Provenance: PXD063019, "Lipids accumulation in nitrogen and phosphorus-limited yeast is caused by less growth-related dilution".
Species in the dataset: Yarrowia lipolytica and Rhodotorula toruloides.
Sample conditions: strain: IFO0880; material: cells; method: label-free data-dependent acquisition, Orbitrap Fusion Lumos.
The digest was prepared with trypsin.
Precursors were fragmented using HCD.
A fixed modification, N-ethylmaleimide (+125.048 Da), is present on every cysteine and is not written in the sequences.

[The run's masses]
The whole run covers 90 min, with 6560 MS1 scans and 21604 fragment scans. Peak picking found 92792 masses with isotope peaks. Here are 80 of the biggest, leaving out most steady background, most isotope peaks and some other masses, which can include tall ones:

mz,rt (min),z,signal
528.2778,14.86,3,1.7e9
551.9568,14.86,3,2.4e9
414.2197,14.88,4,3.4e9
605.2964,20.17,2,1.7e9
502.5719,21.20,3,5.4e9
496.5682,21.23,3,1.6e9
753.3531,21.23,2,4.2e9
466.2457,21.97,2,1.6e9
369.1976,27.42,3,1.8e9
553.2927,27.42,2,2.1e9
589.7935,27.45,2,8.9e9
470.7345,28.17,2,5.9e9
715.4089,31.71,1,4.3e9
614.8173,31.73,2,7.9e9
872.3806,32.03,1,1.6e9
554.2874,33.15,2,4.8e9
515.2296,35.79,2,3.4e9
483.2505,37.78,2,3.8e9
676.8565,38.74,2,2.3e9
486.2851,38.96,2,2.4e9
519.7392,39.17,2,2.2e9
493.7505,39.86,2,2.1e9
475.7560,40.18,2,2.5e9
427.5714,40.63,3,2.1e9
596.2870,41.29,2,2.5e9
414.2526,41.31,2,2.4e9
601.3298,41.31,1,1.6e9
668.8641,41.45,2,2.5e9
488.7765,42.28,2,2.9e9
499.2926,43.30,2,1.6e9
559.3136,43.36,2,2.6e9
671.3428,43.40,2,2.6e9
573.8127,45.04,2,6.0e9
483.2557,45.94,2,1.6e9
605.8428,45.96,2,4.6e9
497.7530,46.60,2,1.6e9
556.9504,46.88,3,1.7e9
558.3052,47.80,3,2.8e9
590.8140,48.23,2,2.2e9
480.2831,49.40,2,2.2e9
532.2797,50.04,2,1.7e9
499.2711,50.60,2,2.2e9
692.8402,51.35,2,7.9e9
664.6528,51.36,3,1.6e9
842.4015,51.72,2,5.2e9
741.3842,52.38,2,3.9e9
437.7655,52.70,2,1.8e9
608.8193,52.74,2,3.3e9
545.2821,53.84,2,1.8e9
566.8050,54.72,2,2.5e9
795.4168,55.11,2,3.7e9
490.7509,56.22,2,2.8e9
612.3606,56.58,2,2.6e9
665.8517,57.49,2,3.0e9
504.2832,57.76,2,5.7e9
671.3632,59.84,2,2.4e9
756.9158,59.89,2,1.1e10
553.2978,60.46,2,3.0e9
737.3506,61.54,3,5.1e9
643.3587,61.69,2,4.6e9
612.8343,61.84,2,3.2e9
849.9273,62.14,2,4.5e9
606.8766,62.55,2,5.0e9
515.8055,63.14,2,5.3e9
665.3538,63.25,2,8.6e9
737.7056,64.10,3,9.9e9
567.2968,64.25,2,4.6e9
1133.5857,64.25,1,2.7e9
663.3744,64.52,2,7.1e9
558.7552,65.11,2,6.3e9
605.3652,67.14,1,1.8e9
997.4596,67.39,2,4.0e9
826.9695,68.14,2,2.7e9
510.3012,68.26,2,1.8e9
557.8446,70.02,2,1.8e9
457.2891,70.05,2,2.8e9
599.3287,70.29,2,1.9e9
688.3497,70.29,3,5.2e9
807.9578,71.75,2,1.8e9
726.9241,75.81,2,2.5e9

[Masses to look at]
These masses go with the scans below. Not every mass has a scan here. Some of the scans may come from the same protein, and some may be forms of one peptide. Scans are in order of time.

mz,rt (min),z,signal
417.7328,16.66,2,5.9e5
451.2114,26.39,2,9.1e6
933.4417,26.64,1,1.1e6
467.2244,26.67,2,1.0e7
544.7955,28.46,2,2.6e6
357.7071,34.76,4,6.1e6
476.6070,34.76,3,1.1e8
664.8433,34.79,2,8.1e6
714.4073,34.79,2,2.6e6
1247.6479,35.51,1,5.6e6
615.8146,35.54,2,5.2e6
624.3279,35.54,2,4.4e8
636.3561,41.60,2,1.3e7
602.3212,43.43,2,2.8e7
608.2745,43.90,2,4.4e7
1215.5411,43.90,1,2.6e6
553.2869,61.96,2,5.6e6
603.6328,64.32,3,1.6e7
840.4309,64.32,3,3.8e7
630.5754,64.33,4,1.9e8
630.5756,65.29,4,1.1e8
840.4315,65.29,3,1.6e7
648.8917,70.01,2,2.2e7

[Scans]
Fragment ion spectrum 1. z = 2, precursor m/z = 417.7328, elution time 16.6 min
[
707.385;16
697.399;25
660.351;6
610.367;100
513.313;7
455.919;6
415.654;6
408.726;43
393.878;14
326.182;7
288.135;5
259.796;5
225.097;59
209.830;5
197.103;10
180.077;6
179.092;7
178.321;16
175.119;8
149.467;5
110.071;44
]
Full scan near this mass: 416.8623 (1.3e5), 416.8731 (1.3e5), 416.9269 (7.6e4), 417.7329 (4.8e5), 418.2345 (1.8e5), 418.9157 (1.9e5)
Candidates:
1) HSPGIPAR [likely]
From: Indole-diterpene biosynthesis protein PaxU (AAT19DRAFT_14396, A0A2T0ABJ5), if the peptide is right
Matched peaks:
imm(H) 110.07
y1 175.12
a2 197.10
b2 225.10
y3-NH3 326.18
parent-H2O(2+) 408.73
y5 513.31
y6 610.37
b7 660.35
y7 697.40

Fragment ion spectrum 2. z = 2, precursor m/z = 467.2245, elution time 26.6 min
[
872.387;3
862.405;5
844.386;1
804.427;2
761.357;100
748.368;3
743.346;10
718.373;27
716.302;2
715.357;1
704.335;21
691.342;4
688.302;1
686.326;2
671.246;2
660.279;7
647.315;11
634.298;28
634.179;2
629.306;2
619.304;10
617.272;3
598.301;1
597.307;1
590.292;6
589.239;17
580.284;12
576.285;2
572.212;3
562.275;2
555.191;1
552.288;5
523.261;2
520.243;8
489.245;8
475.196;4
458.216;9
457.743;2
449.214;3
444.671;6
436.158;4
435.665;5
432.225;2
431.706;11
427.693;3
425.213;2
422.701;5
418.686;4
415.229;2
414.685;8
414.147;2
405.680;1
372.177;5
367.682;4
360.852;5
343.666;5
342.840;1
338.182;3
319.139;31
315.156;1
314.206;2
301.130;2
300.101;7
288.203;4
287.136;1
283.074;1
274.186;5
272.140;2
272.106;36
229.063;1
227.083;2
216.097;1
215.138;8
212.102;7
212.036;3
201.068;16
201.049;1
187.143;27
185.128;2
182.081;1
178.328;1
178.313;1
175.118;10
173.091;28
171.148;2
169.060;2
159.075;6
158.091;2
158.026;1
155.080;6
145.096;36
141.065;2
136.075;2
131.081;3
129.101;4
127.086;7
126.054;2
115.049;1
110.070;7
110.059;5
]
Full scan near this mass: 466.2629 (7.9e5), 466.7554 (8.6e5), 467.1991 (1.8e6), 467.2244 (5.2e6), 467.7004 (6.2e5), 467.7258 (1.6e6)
Candidates:
1) ATGGGTGIHY [near certain]
From: BY PROTMAP: gi|472585459|gb|EMS23013.1| Usp (Universal stress protein) family protein [Rhodosporidium toruloides NP11] gi|647399427|emb|CDR44189.1| RHTO0S09e01024g1_1 [Rhodosporidium toruloides] (FGENESH: predicted gene_11.294, A0A0K3CMM8)
Matched peaks:
imm(H) 110.07
int GG 115.05
int TG-CO 131.08
imm(Y) 136.08
int TG-H2O 141.07
a2 145.10
b2-H2O 155.08
int TG 159.08
b2 173.09
y1 182.08
b3-H2O 212.10
int TGG 216.10
b4 287.14
y2-H2O 301.13
y6-H2O(2+) 315.16
y2 319.14
y7-H2O(2+) 343.67
b9-H2O(2+) 367.68
y8-H2O(2+) 372.18
y9-H2O(2+) 422.70
y9(2+) 431.71
y3 432.23
parent-H2O(2+) 458.22
y4 489.25
y5 590.29
y6-H2O 629.31
y6 647.32
y7-H2O 686.33
y7 704.34
y8-H2O 743.35
y8 761.36
y9-H2O 844.39
y9 862.41

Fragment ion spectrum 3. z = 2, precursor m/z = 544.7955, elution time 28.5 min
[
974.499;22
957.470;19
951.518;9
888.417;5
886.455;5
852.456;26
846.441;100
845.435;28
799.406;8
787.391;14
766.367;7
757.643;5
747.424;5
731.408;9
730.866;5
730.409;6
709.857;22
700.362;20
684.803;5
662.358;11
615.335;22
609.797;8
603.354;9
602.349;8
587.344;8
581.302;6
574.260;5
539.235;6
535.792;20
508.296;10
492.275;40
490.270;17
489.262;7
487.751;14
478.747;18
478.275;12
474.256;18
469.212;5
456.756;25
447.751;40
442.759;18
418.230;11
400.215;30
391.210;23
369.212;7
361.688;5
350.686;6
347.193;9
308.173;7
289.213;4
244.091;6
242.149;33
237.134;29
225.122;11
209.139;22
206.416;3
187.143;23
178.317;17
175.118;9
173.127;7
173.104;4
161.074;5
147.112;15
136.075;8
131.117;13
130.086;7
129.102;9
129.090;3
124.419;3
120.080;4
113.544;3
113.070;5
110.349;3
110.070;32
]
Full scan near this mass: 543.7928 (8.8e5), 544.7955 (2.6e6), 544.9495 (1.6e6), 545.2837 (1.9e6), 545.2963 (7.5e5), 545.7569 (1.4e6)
Candidates:
1) HVLQHPSLAS [near certain]
From: Nucleolar protein 12 (AAT19DRAFT_12055, A0A2T0AF61)
Matched peaks:
imm(H) 110.07
a2 209.14
b2 237.13
b5(2+) 308.17
int PSLA 369.21
b7-H2O(2+) 391.21
b7(2+) 400.22
b8-H2O(2+) 447.75
b8(2+) 456.76
y5 474.26
b4 478.28
b9(2+) 492.28
parent-H2O(2+) 535.79
a5 587.34
b5 615.34
y8 852.46
y9 951.52

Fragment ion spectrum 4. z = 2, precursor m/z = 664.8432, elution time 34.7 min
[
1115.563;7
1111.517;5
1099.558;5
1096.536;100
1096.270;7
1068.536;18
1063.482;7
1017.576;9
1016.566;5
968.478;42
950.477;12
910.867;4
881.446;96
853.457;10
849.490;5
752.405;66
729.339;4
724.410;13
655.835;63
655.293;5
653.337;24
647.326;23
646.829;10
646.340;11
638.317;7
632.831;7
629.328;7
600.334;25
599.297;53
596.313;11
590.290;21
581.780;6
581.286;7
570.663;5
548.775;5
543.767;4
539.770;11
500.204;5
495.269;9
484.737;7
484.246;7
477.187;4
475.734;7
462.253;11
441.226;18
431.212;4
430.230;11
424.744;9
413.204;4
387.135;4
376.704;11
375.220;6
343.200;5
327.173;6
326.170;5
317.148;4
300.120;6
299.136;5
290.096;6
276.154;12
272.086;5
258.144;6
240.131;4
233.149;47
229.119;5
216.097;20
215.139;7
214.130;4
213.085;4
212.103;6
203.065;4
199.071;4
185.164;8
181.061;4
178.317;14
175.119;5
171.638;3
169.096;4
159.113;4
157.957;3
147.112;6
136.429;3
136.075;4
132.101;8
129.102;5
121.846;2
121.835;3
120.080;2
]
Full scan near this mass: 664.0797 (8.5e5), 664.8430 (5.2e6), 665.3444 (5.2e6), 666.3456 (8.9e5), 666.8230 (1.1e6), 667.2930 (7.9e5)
Candidates:
1) RGPPSTGVESQTL [near certain]
From: FGENESH: predicted gene_12.179 protein (FGENESH: predicted gene_12.179, A0A0K3CMF4)
Matched peaks:
y1 132.10
b2 214.13
y2-H2O 215.14
int SQ 216.10
int VE 229.12
y2 233.15
int TGV 258.14
int SQT-H2O 299.14
int SQT 317.15
b7(2+) 327.17
y3-H2O 343.20
b8(2+) 376.70
y4-H2O 430.23
y4-NH3 431.21
b9(2+) 441.23
b10-H2O(2+) 475.73
b10(2+) 484.74
b5 495.27
b11-H2O(2+) 539.77
b11(2+) 548.78
b12-H2O(2+) 590.29
b6 596.31
b12(2+) 599.30
b7 653.34
parent-H2O(2+) 655.84
a8 724.41
b8 752.41
a9 853.46
b9 881.45
b10-H2O 950.48
b10 968.48
a11 1068.54
b11 1096.54
y11 1115.56

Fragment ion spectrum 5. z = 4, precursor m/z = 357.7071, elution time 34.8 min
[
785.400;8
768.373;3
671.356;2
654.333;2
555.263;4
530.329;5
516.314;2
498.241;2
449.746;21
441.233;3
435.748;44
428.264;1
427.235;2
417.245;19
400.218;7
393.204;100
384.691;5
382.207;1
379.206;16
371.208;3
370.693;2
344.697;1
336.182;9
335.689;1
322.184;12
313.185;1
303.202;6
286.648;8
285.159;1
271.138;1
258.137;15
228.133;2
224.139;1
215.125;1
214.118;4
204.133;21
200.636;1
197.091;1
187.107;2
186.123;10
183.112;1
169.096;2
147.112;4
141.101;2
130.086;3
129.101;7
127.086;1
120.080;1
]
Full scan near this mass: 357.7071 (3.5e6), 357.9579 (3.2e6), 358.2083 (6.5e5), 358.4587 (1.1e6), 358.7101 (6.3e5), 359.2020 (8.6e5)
Candidates:
1) RRSDGVNIINVGK [near certain]
From: Small ribosomal subunit protein uS2 (FGENESH: predicted gene_3.346, A0A061AVR2)
Matched peaks:
y1-H2O 129.10
y1-NH3 130.09
y1 147.11
y2-H2O 186.12
y2-NH3 187.11
y2 204.13
int VN 214.12
int NI 228.13
b4(2+) 258.14
int GVN 271.14
b5(2+) 286.65
y3 303.20
b6(2+) 336.18
b7-NH3(2+) 384.69
b7(2+) 393.20
y4-NH3 400.22
y4 417.25
b8-NH3(2+) 441.23
b8(2+) 449.75
b4-NH3 498.24
y5 530.33
b5-NH3 555.26
b6-NH3 654.33
b6 671.36
b7-NH3 768.37
b7 785.40

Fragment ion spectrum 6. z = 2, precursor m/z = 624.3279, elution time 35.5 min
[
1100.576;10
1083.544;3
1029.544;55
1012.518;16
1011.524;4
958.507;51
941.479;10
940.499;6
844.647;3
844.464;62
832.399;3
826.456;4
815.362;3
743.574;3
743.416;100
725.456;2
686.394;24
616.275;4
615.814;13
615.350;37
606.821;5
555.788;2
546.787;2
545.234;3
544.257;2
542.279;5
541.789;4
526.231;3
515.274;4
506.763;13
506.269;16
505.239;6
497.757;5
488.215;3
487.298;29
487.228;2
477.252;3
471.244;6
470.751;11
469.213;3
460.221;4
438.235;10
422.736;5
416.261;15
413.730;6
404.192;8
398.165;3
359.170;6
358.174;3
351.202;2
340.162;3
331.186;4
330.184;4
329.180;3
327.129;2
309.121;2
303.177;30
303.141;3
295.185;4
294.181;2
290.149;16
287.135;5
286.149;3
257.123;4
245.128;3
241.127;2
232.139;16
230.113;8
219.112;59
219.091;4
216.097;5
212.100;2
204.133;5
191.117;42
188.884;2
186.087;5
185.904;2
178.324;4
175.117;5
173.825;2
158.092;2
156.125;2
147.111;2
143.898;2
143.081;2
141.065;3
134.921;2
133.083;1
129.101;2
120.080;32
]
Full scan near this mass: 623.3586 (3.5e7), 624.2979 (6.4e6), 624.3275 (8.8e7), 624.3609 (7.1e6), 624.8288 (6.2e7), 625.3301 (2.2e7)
Candidates:
1) FAANTGAQAIAGR [near certain]
From: Small ribosomal subunit protein uS2 (FGENESH: predicted gene_3.346, A0A061AVR2)
Matched peaks:
imm(F) 120.08
int AA 143.08
y1-NH3 158.09
y1 175.12
int AN 186.09
a2 191.12
int NT 216.10
b2 219.11
int TGA 230.11
y2 232.14
int AAN 257.12
y3-NH3 286.15
int ANT 287.14
b3 290.15
y3 303.18
int AANT 358.17
b4 404.19
y9-H2O(2+) 413.73
y4 416.26
y9(2+) 422.74
y10-H2O(2+) 470.75
y10-NH3(2+) 471.24
b5-H2O 487.23
y5 487.30
b5-NH3 488.22
b5 505.24
y11-H2O(2+) 506.27
y11-NH3(2+) 506.76
y11(2+) 515.27
y12-H2O(2+) 541.79
y12-NH3(2+) 542.28
b6-H2O 544.26
b6-NH3 545.23
y6 615.35
parent-NH3(2+) 615.81
b7-NH3 616.28
y7 686.39
y8 743.42
b9-NH3 815.36
y9-H2O 826.46
b9 832.40
y9 844.46
y10-H2O 940.50
y10-NH3 941.48
y10 958.51
y11-H2O 1011.52
y11-NH3 1012.52
y11 1029.54
y12-NH3 1083.54
y12 1100.58

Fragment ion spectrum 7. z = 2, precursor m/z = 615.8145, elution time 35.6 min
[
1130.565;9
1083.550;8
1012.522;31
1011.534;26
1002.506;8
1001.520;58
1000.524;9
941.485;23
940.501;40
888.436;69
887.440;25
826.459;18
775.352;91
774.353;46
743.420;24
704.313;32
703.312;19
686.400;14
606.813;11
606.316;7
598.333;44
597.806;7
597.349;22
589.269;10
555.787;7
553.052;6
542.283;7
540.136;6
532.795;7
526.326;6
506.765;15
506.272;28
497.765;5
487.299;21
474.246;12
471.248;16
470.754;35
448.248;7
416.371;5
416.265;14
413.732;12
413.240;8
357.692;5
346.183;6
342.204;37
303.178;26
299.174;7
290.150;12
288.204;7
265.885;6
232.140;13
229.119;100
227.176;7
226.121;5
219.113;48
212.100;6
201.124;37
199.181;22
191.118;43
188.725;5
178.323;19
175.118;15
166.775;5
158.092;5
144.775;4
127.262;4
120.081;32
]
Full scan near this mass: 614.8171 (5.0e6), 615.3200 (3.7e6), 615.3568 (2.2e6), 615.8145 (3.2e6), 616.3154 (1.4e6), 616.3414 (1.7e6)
Relative to scan 6, the neutral mass is about 17.03 Da lighter. The peaks in common include scan 6's b3, y1, y2, y3, y4, y5, y7 and y8. Shifted by that mass, divided by the ion's charge: that scan's y10 to 941.49, y11 to 1012.52, y11(2+) to 506.77, y12 to 1083.55.
Candidates:
1) FAAN[-17.0265]TGAQAIAGR [likely]
From: Small ribosomal subunit protein uS2 (FGENESH: predicted gene_3.346, A0A061AVR2), if the peptide is right
Matched peaks:
imm(F) 120.08
y1-NH3 158.09
y1 175.12
a2 191.12
b2 219.11
y2 232.14
b3 290.15
y3 303.18
y9-H2O(2+) 413.73
y4 416.27
y10(2+) 471.25
y5 487.30
y11-H2O(2+) 497.77
y11(2+) 506.77
y12(2+) 542.28
y6-NH3 598.33
parent-H2O(2+) 606.81
y7 686.40
y8 743.42
y9-H2O 826.46
y10 941.49
y11 1012.52
y12 1083.55

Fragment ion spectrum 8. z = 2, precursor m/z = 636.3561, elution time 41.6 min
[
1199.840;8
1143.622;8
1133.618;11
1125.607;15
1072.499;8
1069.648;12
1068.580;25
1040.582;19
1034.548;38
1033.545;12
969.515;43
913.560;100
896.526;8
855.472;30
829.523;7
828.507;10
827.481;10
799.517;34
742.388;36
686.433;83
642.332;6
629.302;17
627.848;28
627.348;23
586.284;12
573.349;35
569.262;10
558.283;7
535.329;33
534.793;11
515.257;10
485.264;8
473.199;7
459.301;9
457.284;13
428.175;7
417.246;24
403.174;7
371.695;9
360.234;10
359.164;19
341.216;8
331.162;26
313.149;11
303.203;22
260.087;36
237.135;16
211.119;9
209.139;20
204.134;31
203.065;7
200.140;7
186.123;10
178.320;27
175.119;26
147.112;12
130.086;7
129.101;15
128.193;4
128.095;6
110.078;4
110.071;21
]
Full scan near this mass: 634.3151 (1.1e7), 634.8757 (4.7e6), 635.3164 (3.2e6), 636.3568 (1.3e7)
Relative to scan 5, this peptide measures about 156.10 Da lighter. Shared peaks include scan 5's y1, y2, y3 and y4. Moved by the same mass, divided by the ion's charge: scan 5's b6 to 515.26 (b5 here), b7 to 629.30 (b6 here), b8(2+) to 371.70 (b7(2+) here).
Candidates:
1) RSDGVNIINVGK [near certain]
From: Small ribosomal subunit protein uS2 (FGENESH: predicted gene_3.346, A0A061AVR2)
Matched peaks:
y1-H2O 129.10
y1-NH3 130.09
y1 147.11
y2-H2O 186.12
int SD 203.07
y2 204.13
int SDG 260.09
y3 303.20
int NII 341.22
b3 359.16
b7(2+) 371.70
y4 417.25
y9(2+) 457.28
b9(2+) 485.26
b5 515.26
b10(2+) 534.79
parent-H2O(2+) 627.35
parent-NH3(2+) 627.85
b6 629.30
b7 742.39
b8 855.47
y9-NH3 896.53
y9 913.56
b9 969.52
a10 1040.58
b10 1068.58
b11 1125.61

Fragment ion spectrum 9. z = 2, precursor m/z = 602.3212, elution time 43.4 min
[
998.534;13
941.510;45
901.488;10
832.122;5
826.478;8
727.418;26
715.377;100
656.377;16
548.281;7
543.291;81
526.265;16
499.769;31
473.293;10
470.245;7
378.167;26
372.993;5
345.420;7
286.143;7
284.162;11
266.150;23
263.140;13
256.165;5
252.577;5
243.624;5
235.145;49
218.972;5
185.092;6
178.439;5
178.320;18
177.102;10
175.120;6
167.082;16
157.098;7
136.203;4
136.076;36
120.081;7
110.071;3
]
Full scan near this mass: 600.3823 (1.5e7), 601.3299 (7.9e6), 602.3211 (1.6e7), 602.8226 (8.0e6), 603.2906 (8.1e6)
Candidates:
1) YVDVAIPANNK [near certain]
From: Small ribosomal subunit protein uS2 (FGENESH: predicted gene_3.346, A0A061AVR2)
Matched peaks:
imm(Y) 136.08
a2 235.15
b2 263.14
int DVA 286.14
b3 378.17
y5-NH3 526.27
y5 543.29
b5 548.28
y6 656.38
y7 727.42
y8 826.48
y9 941.51

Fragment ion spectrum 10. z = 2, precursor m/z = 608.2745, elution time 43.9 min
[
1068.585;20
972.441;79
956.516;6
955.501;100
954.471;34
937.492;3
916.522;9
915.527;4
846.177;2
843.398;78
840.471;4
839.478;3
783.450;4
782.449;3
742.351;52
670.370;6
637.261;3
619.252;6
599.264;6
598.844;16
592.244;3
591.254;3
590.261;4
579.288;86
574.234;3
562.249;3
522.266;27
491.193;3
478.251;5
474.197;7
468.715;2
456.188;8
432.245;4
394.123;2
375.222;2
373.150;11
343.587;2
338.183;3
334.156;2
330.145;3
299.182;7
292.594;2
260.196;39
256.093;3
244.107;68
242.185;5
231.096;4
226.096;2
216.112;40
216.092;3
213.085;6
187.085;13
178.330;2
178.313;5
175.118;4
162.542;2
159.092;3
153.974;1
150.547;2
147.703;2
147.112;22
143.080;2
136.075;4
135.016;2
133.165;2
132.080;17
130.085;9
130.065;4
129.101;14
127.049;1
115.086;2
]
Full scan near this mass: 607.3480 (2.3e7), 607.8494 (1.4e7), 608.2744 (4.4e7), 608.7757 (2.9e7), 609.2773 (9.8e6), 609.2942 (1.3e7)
Candidates:
1) GWETYGPSYR [near certain]
From: Histone deacetylase interacting domain-containing protein (AAT19DRAFT_15878, A0A2T0A540)
Matched peaks:
imm(Y) 136.08
imm(W) 159.09
y1 175.12
int ET-H2O 213.09
a2 216.11
b2-H2O 226.10
int ET 231.10
b2 244.11
y2 338.18
b3 373.15
b4-H2O 456.19
b4 474.20
y4 522.27
y5 579.29
parent-H2O(2+) 599.26
b5-H2O 619.25
b5 637.26
y6 742.35
y7 843.40
y8 972.44

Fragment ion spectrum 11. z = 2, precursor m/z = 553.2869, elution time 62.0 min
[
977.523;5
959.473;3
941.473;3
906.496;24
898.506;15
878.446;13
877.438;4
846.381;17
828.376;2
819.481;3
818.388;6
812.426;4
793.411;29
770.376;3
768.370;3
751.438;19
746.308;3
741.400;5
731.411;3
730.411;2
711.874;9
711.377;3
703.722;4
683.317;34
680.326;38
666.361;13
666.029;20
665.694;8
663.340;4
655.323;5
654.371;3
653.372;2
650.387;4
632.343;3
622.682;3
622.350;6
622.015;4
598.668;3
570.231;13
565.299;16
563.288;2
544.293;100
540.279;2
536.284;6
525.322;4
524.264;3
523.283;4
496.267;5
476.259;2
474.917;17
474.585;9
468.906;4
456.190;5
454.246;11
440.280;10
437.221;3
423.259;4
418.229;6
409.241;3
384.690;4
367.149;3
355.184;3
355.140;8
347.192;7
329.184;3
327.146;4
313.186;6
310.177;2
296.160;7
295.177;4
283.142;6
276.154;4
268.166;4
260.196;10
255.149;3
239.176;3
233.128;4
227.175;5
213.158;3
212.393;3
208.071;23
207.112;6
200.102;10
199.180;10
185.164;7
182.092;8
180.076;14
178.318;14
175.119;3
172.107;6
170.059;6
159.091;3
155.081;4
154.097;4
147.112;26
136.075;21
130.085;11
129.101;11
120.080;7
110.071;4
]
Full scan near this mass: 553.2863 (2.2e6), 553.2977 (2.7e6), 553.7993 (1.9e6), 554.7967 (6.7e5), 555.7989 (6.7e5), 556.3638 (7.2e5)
Candidates: no reliable match
Several fragments fit a peptide of similar m/z: QALLDFAAEK (2+), giving y1 147.11, b2 200.10, y2 276.15, b3 313.19, y3 347.19, y4 418.23, y5 565.30, y6 680.33, y7 793.41, y8 906.50

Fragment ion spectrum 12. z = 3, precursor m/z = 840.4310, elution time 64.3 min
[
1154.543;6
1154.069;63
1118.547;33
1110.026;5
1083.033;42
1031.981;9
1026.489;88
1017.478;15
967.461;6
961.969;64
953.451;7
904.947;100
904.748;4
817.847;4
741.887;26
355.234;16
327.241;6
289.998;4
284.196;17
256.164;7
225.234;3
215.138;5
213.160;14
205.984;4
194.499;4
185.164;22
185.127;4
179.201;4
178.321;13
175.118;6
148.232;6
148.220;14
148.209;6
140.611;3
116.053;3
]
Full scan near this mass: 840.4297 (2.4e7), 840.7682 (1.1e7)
Candidates:
1) VIAAIENPNDVCVISARPYGHR [very likely]
From: Small ribosomal subunit protein uS2 (FGENESH: predicted gene_3.346, A0A061AVR2)
Matched peaks:
y1 175.12
int IA 185.13
a2 185.16
b2 213.16
int IAA 256.16
b3 284.20
a4 327.24
b4 355.23
y12(2+) 741.89
y15(2+) 904.95
y16-NH3(2+) 953.45
y16(2+) 961.97
y17-H2O(2+) 1017.48
y17(2+) 1026.49
y18(2+) 1083.03
y19-NH3(2+) 1110.03
y19(2+) 1118.55
y20(2+) 1154.07

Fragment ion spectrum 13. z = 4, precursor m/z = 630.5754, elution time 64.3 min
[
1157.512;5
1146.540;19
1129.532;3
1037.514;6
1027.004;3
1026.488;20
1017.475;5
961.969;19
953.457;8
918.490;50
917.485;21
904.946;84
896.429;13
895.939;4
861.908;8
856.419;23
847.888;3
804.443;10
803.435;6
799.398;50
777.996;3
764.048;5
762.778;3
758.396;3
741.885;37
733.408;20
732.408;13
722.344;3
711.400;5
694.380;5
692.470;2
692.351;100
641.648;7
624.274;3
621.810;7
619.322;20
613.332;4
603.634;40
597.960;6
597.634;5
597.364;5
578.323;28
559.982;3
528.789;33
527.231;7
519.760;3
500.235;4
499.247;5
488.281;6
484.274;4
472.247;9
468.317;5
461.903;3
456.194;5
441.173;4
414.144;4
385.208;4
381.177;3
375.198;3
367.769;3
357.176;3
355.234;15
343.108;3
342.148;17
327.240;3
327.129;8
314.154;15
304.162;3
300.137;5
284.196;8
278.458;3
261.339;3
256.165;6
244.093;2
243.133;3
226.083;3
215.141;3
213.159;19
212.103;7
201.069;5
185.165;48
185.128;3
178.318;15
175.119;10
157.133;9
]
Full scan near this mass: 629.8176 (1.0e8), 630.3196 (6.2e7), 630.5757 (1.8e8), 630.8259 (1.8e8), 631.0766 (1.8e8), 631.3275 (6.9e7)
Same neutral mass as scan 12, at another charge and at about the same time. Shared peaks include that scan's b2, b3, b4, y1, y12(2+), y15(2+), y16(2+) and y17(2+).
Candidates:
1) VIAAIENPNDVCVISARPYGHR [near certain]
From: Small ribosomal subunit protein uS2 (FGENESH: predicted gene_3.346, A0A061AVR2)
Matched peaks:
int IA-CO 157.13
y1 175.12
int IA 185.13
a2 185.17
int NP 212.10
b2 213.16
int IE-CO 215.14
int EN-H2O 226.08
int IE 243.13
int EN 244.09
int IAA 256.17
b3 284.20
int PND 327.13
a4 327.24
b4 355.23
int IEN 357.18
int AAIE 385.21
int NPND 441.17
y11(3+) 461.90
b5 468.32
y8(2+) 472.25
y9(2+) 528.79
y10(2+) 578.32
b6 597.36
y15(3+) 603.63
y16(3+) 641.65
y11(2+) 692.35
b7-NH3 694.38
b7 711.40
y12(2+) 741.89
y13(2+) 799.40
y14(2+) 856.42
y15-H2O(2+) 895.94
y15-NH3(2+) 896.43
y15(2+) 904.95
y16-NH3(2+) 953.46
y16(2+) 961.97
y17-H2O(2+) 1017.48
y17(2+) 1026.49

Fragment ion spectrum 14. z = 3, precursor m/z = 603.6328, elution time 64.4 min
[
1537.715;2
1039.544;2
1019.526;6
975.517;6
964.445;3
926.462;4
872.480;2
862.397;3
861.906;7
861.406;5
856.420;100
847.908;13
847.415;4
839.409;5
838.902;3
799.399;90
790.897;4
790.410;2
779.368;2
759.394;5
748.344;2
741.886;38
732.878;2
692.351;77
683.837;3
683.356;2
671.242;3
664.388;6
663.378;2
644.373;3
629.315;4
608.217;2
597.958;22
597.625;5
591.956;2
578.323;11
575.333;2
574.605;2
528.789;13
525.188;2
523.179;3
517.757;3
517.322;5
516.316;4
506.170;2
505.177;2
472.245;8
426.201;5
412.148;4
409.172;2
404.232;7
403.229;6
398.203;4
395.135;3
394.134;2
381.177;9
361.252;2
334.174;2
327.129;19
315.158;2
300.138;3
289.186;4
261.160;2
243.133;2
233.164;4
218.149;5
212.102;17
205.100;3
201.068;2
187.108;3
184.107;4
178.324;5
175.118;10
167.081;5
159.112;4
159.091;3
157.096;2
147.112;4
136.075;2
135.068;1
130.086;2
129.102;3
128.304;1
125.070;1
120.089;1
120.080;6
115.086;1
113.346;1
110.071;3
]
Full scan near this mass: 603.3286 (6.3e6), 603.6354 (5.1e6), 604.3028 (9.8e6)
Compared with scan 13, this peptide measures about 710.40 Da lighter. The two peak together, so the shorter may have broken off the longer in the ion source. Recurring here: that scan's y1, y8(2+), y9(2+), y10(2+), y11(2+), y12(2+), y13(2+) and y14(2+).
Candidates:
1) PNDVCVISARPYGHR [near certain]
From: Small ribosomal subunit protein uS2 (FGENESH: predicted gene_3.346, A0A061AVR2)
Matched peaks:
imm(H) 110.07
imm(Y) 136.08
y1 175.12
a2 184.11
b2 212.10
y5(2+) 315.16
b3 327.13
a4 398.20
b4-NH3 409.17
b4 426.20
y8(2+) 472.25
y9(2+) 528.79
y10(2+) 578.32
parent-H2O(3+) 597.63
parent-NH3(3+) 597.96
y5 629.32
y11-NH3(2+) 683.84
y11(2+) 692.35
y12-H2O(2+) 732.88
y12(2+) 741.89
y13(2+) 799.40
y14-H2O(2+) 847.42
y14-NH3(2+) 847.91
y14(2+) 856.42
y8-NH3 926.46
y9-NH3 1039.54

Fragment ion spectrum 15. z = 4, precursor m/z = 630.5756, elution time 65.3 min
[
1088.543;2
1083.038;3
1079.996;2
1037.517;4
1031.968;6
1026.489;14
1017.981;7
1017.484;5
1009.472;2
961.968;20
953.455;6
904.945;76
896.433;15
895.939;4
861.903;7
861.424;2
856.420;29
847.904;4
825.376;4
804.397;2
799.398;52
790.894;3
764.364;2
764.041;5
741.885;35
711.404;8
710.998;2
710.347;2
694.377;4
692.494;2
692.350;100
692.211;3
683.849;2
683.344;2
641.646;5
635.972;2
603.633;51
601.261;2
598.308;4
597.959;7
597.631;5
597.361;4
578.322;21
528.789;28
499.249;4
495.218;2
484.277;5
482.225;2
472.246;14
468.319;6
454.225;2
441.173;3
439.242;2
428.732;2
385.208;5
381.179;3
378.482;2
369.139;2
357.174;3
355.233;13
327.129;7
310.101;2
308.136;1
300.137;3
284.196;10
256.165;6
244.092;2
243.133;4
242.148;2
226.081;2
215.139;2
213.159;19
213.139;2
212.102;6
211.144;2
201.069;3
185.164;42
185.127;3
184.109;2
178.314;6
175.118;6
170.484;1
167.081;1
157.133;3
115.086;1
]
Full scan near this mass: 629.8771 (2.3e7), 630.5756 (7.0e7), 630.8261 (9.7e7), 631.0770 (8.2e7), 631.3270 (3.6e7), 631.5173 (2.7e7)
Same precursor as scan 13. Recurring here: scan 13's y12(2+), y13(2+), y14(2+), y15(2+), y15(3+), y16(2+), y16(3+) and y17(2+).
Candidates:
1) VIAAIENPNDVCVISARPYGHR [near certain]
From: Small ribosomal subunit protein uS2 (FGENESH: predicted gene_3.346, A0A061AVR2)
Matched peaks:
int IA-CO 157.13
y1 175.12
int NP-CO 184.11
int IA 185.13
a2 185.16
int NP 212.10
b2 213.16
int IE-CO 215.14
int EN-H2O 226.08
int IE 243.13
int EN 244.09
int IAA 256.17
b3 284.20
int PND 327.13
b4 355.23
int IEN 357.17
int AAIE 385.21
y7(2+) 428.73
int NPND 441.17
b5 468.32
y8(2+) 472.25
y9(2+) 528.79
y10(2+) 578.32
b6 597.36
y15(3+) 603.63
y16(3+) 641.65
y11-H2O(2+) 683.34
y11-H2O(2+)+i 683.85
y11(2+) 692.35
b7-NH3 694.38
b7 711.40
y12(2+) 741.89
y13(2+) 799.40
y14-NH3(2+) 847.90
y14(2+) 856.42
y15-H2O(2+) 895.94
y15-NH3(2+) 896.43
y15(2+) 904.95
y16-NH3(2+) 953.46
y16(2+) 961.97
y17-H2O(2+) 1017.48
y17-NH3(2+) 1017.98
y17(2+) 1026.49
b10 1037.52
y18(2+) 1083.04

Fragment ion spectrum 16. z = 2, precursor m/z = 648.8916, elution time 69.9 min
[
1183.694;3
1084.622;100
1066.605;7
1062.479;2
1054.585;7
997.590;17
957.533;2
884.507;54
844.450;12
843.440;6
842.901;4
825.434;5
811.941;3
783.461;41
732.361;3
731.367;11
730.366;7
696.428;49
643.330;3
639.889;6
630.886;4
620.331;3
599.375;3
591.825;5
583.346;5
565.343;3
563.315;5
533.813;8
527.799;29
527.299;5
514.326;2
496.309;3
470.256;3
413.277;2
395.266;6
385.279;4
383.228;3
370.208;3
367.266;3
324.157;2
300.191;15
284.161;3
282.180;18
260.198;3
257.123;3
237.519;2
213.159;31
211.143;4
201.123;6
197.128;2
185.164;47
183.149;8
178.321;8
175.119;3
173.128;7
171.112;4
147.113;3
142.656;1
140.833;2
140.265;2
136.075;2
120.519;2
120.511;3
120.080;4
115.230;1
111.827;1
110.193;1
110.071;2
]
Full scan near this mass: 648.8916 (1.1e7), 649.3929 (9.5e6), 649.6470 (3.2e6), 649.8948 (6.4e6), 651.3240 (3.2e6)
Candidates:
1) IVSLTSPPEILK [near certain]
From: Alpha-1,3-glucosyltransferase (FGENESH: predicted gene_14.165, A0A0K3CM64)
Matched peaks:
y1 147.11
int SL-CO 173.13
a2 185.16
int SL 201.12
b2 213.16
y2 260.20
b3-H2O 282.18
b3 300.19
int PPE 324.16
y7-H2O(2+) 383.23
a4 385.28
b4-H2O 395.27
b4 413.28
b5-H2O 496.31
b5 514.33
y10-H2O(2+) 533.81
b6-H2O 583.35
y5 599.38
parent-H2O(2+) 639.89
y6 696.43
y7 783.46
y8 884.51
y9 997.59
y10-H2O 1066.61
y10 1084.62
y11 1183.69

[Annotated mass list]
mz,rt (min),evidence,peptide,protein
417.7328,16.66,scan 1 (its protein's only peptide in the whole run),HSPGIPAR (uncertain),"Indole-diterpene biosynthesis protein PaxU (A0A2T0ABJ5), if the peptide is right (rests on one peptide)"
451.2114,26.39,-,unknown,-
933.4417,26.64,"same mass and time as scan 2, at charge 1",ATGGGTGIHY,BY PROTMAP: gi|472585459|gb|EMS23013.1| Usp (Universal stress protein) family protein [Rhodosporidium toruloides NP11] gi|647399427|emb|CDR44189.1| RHTO0S09e01024g1_1 [Rhodosporidium toruloides] (A0A0K3CMM8)
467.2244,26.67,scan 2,ATGGGTGIHY,BY PROTMAP: gi|472585459|gb|EMS23013.1| Usp (Universal stress protein) family protein [Rhodosporidium toruloides NP11] gi|647399427|emb|CDR44189.1| RHTO0S09e01024g1_1 [Rhodosporidium toruloides] (A0A0K3CMM8)
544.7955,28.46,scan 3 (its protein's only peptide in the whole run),HVLQHPSLAS,Nucleolar protein 12 (A0A2T0AF61) (rests on one peptide)
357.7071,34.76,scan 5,RRSDGVNIINVGK,Small ribosomal subunit protein uS2 (A0A061AVR2)
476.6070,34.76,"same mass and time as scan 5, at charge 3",RRSDGVNIINVGK,Small ribosomal subunit protein uS2 (A0A061AVR2)
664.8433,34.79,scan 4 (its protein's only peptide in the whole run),RGPPSTGVESQTL,FGENESH: predicted gene_12.179 protein (A0A0K3CMF4) (rests on one peptide)
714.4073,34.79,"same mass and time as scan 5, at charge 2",RRSDGVNIINVGK,Small ribosomal subunit protein uS2 (A0A061AVR2)
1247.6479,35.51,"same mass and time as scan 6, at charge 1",FAANTGAQAIAGR,Small ribosomal subunit protein uS2 (A0A061AVR2)
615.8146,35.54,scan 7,FAAN[-17.0265]TGAQAIAGR (uncertain),"Small ribosomal subunit protein uS2 (A0A061AVR2), if the peptide is right"
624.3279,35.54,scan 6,FAANTGAQAIAGR,Small ribosomal subunit protein uS2 (A0A061AVR2)
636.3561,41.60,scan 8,RSDGVNIINVGK,Small ribosomal subunit protein uS2 (A0A061AVR2)
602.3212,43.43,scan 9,YVDVAIPANNK,Small ribosomal subunit protein uS2 (A0A061AVR2)
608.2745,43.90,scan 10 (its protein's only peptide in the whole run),GWETYGPSYR,Histone deacetylase interacting domain-containing protein (A0A2T0A540) (rests on one peptide)
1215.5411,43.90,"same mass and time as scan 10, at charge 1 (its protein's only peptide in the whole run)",GWETYGPSYR,Histone deacetylase interacting domain-containing protein (A0A2T0A540) (rests on one peptide)
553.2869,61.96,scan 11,unknown,-
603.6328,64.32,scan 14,PNDVCVISARPYGHR,Small ribosomal subunit protein uS2 (A0A061AVR2)
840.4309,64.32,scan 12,VIAAIENPNDVCVISARPYGHR,Small ribosomal subunit protein uS2 (A0A061AVR2)
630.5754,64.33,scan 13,VIAAIENPNDVCVISARPYGHR,Small ribosomal subunit protein uS2 (A0A061AVR2)
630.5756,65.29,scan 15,VIAAIENPNDVCVISARPYGHR,Small ribosomal subunit protein uS2 (A0A061AVR2)
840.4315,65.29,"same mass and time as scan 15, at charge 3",VIAAIENPNDVCVISARPYGHR,Small ribosomal subunit protein uS2 (A0A061AVR2)
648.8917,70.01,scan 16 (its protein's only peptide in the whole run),IVSLTSPPEILK,"Alpha-1,3-glucosyltransferase (A0A0K3CM64) (rests on one peptide)"

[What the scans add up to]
- Scans 5, 6, 8, 9, 12, 13, 14 and 15: 6 peptides of Small ribosomal subunit protein uS2 (FGENESH: predicted gene_3.346, A0A061AVR2). These scans cover residues 43-55, 66-87, 92-104 and 158-168 of its 293 residues. Scan 7 may belong here too.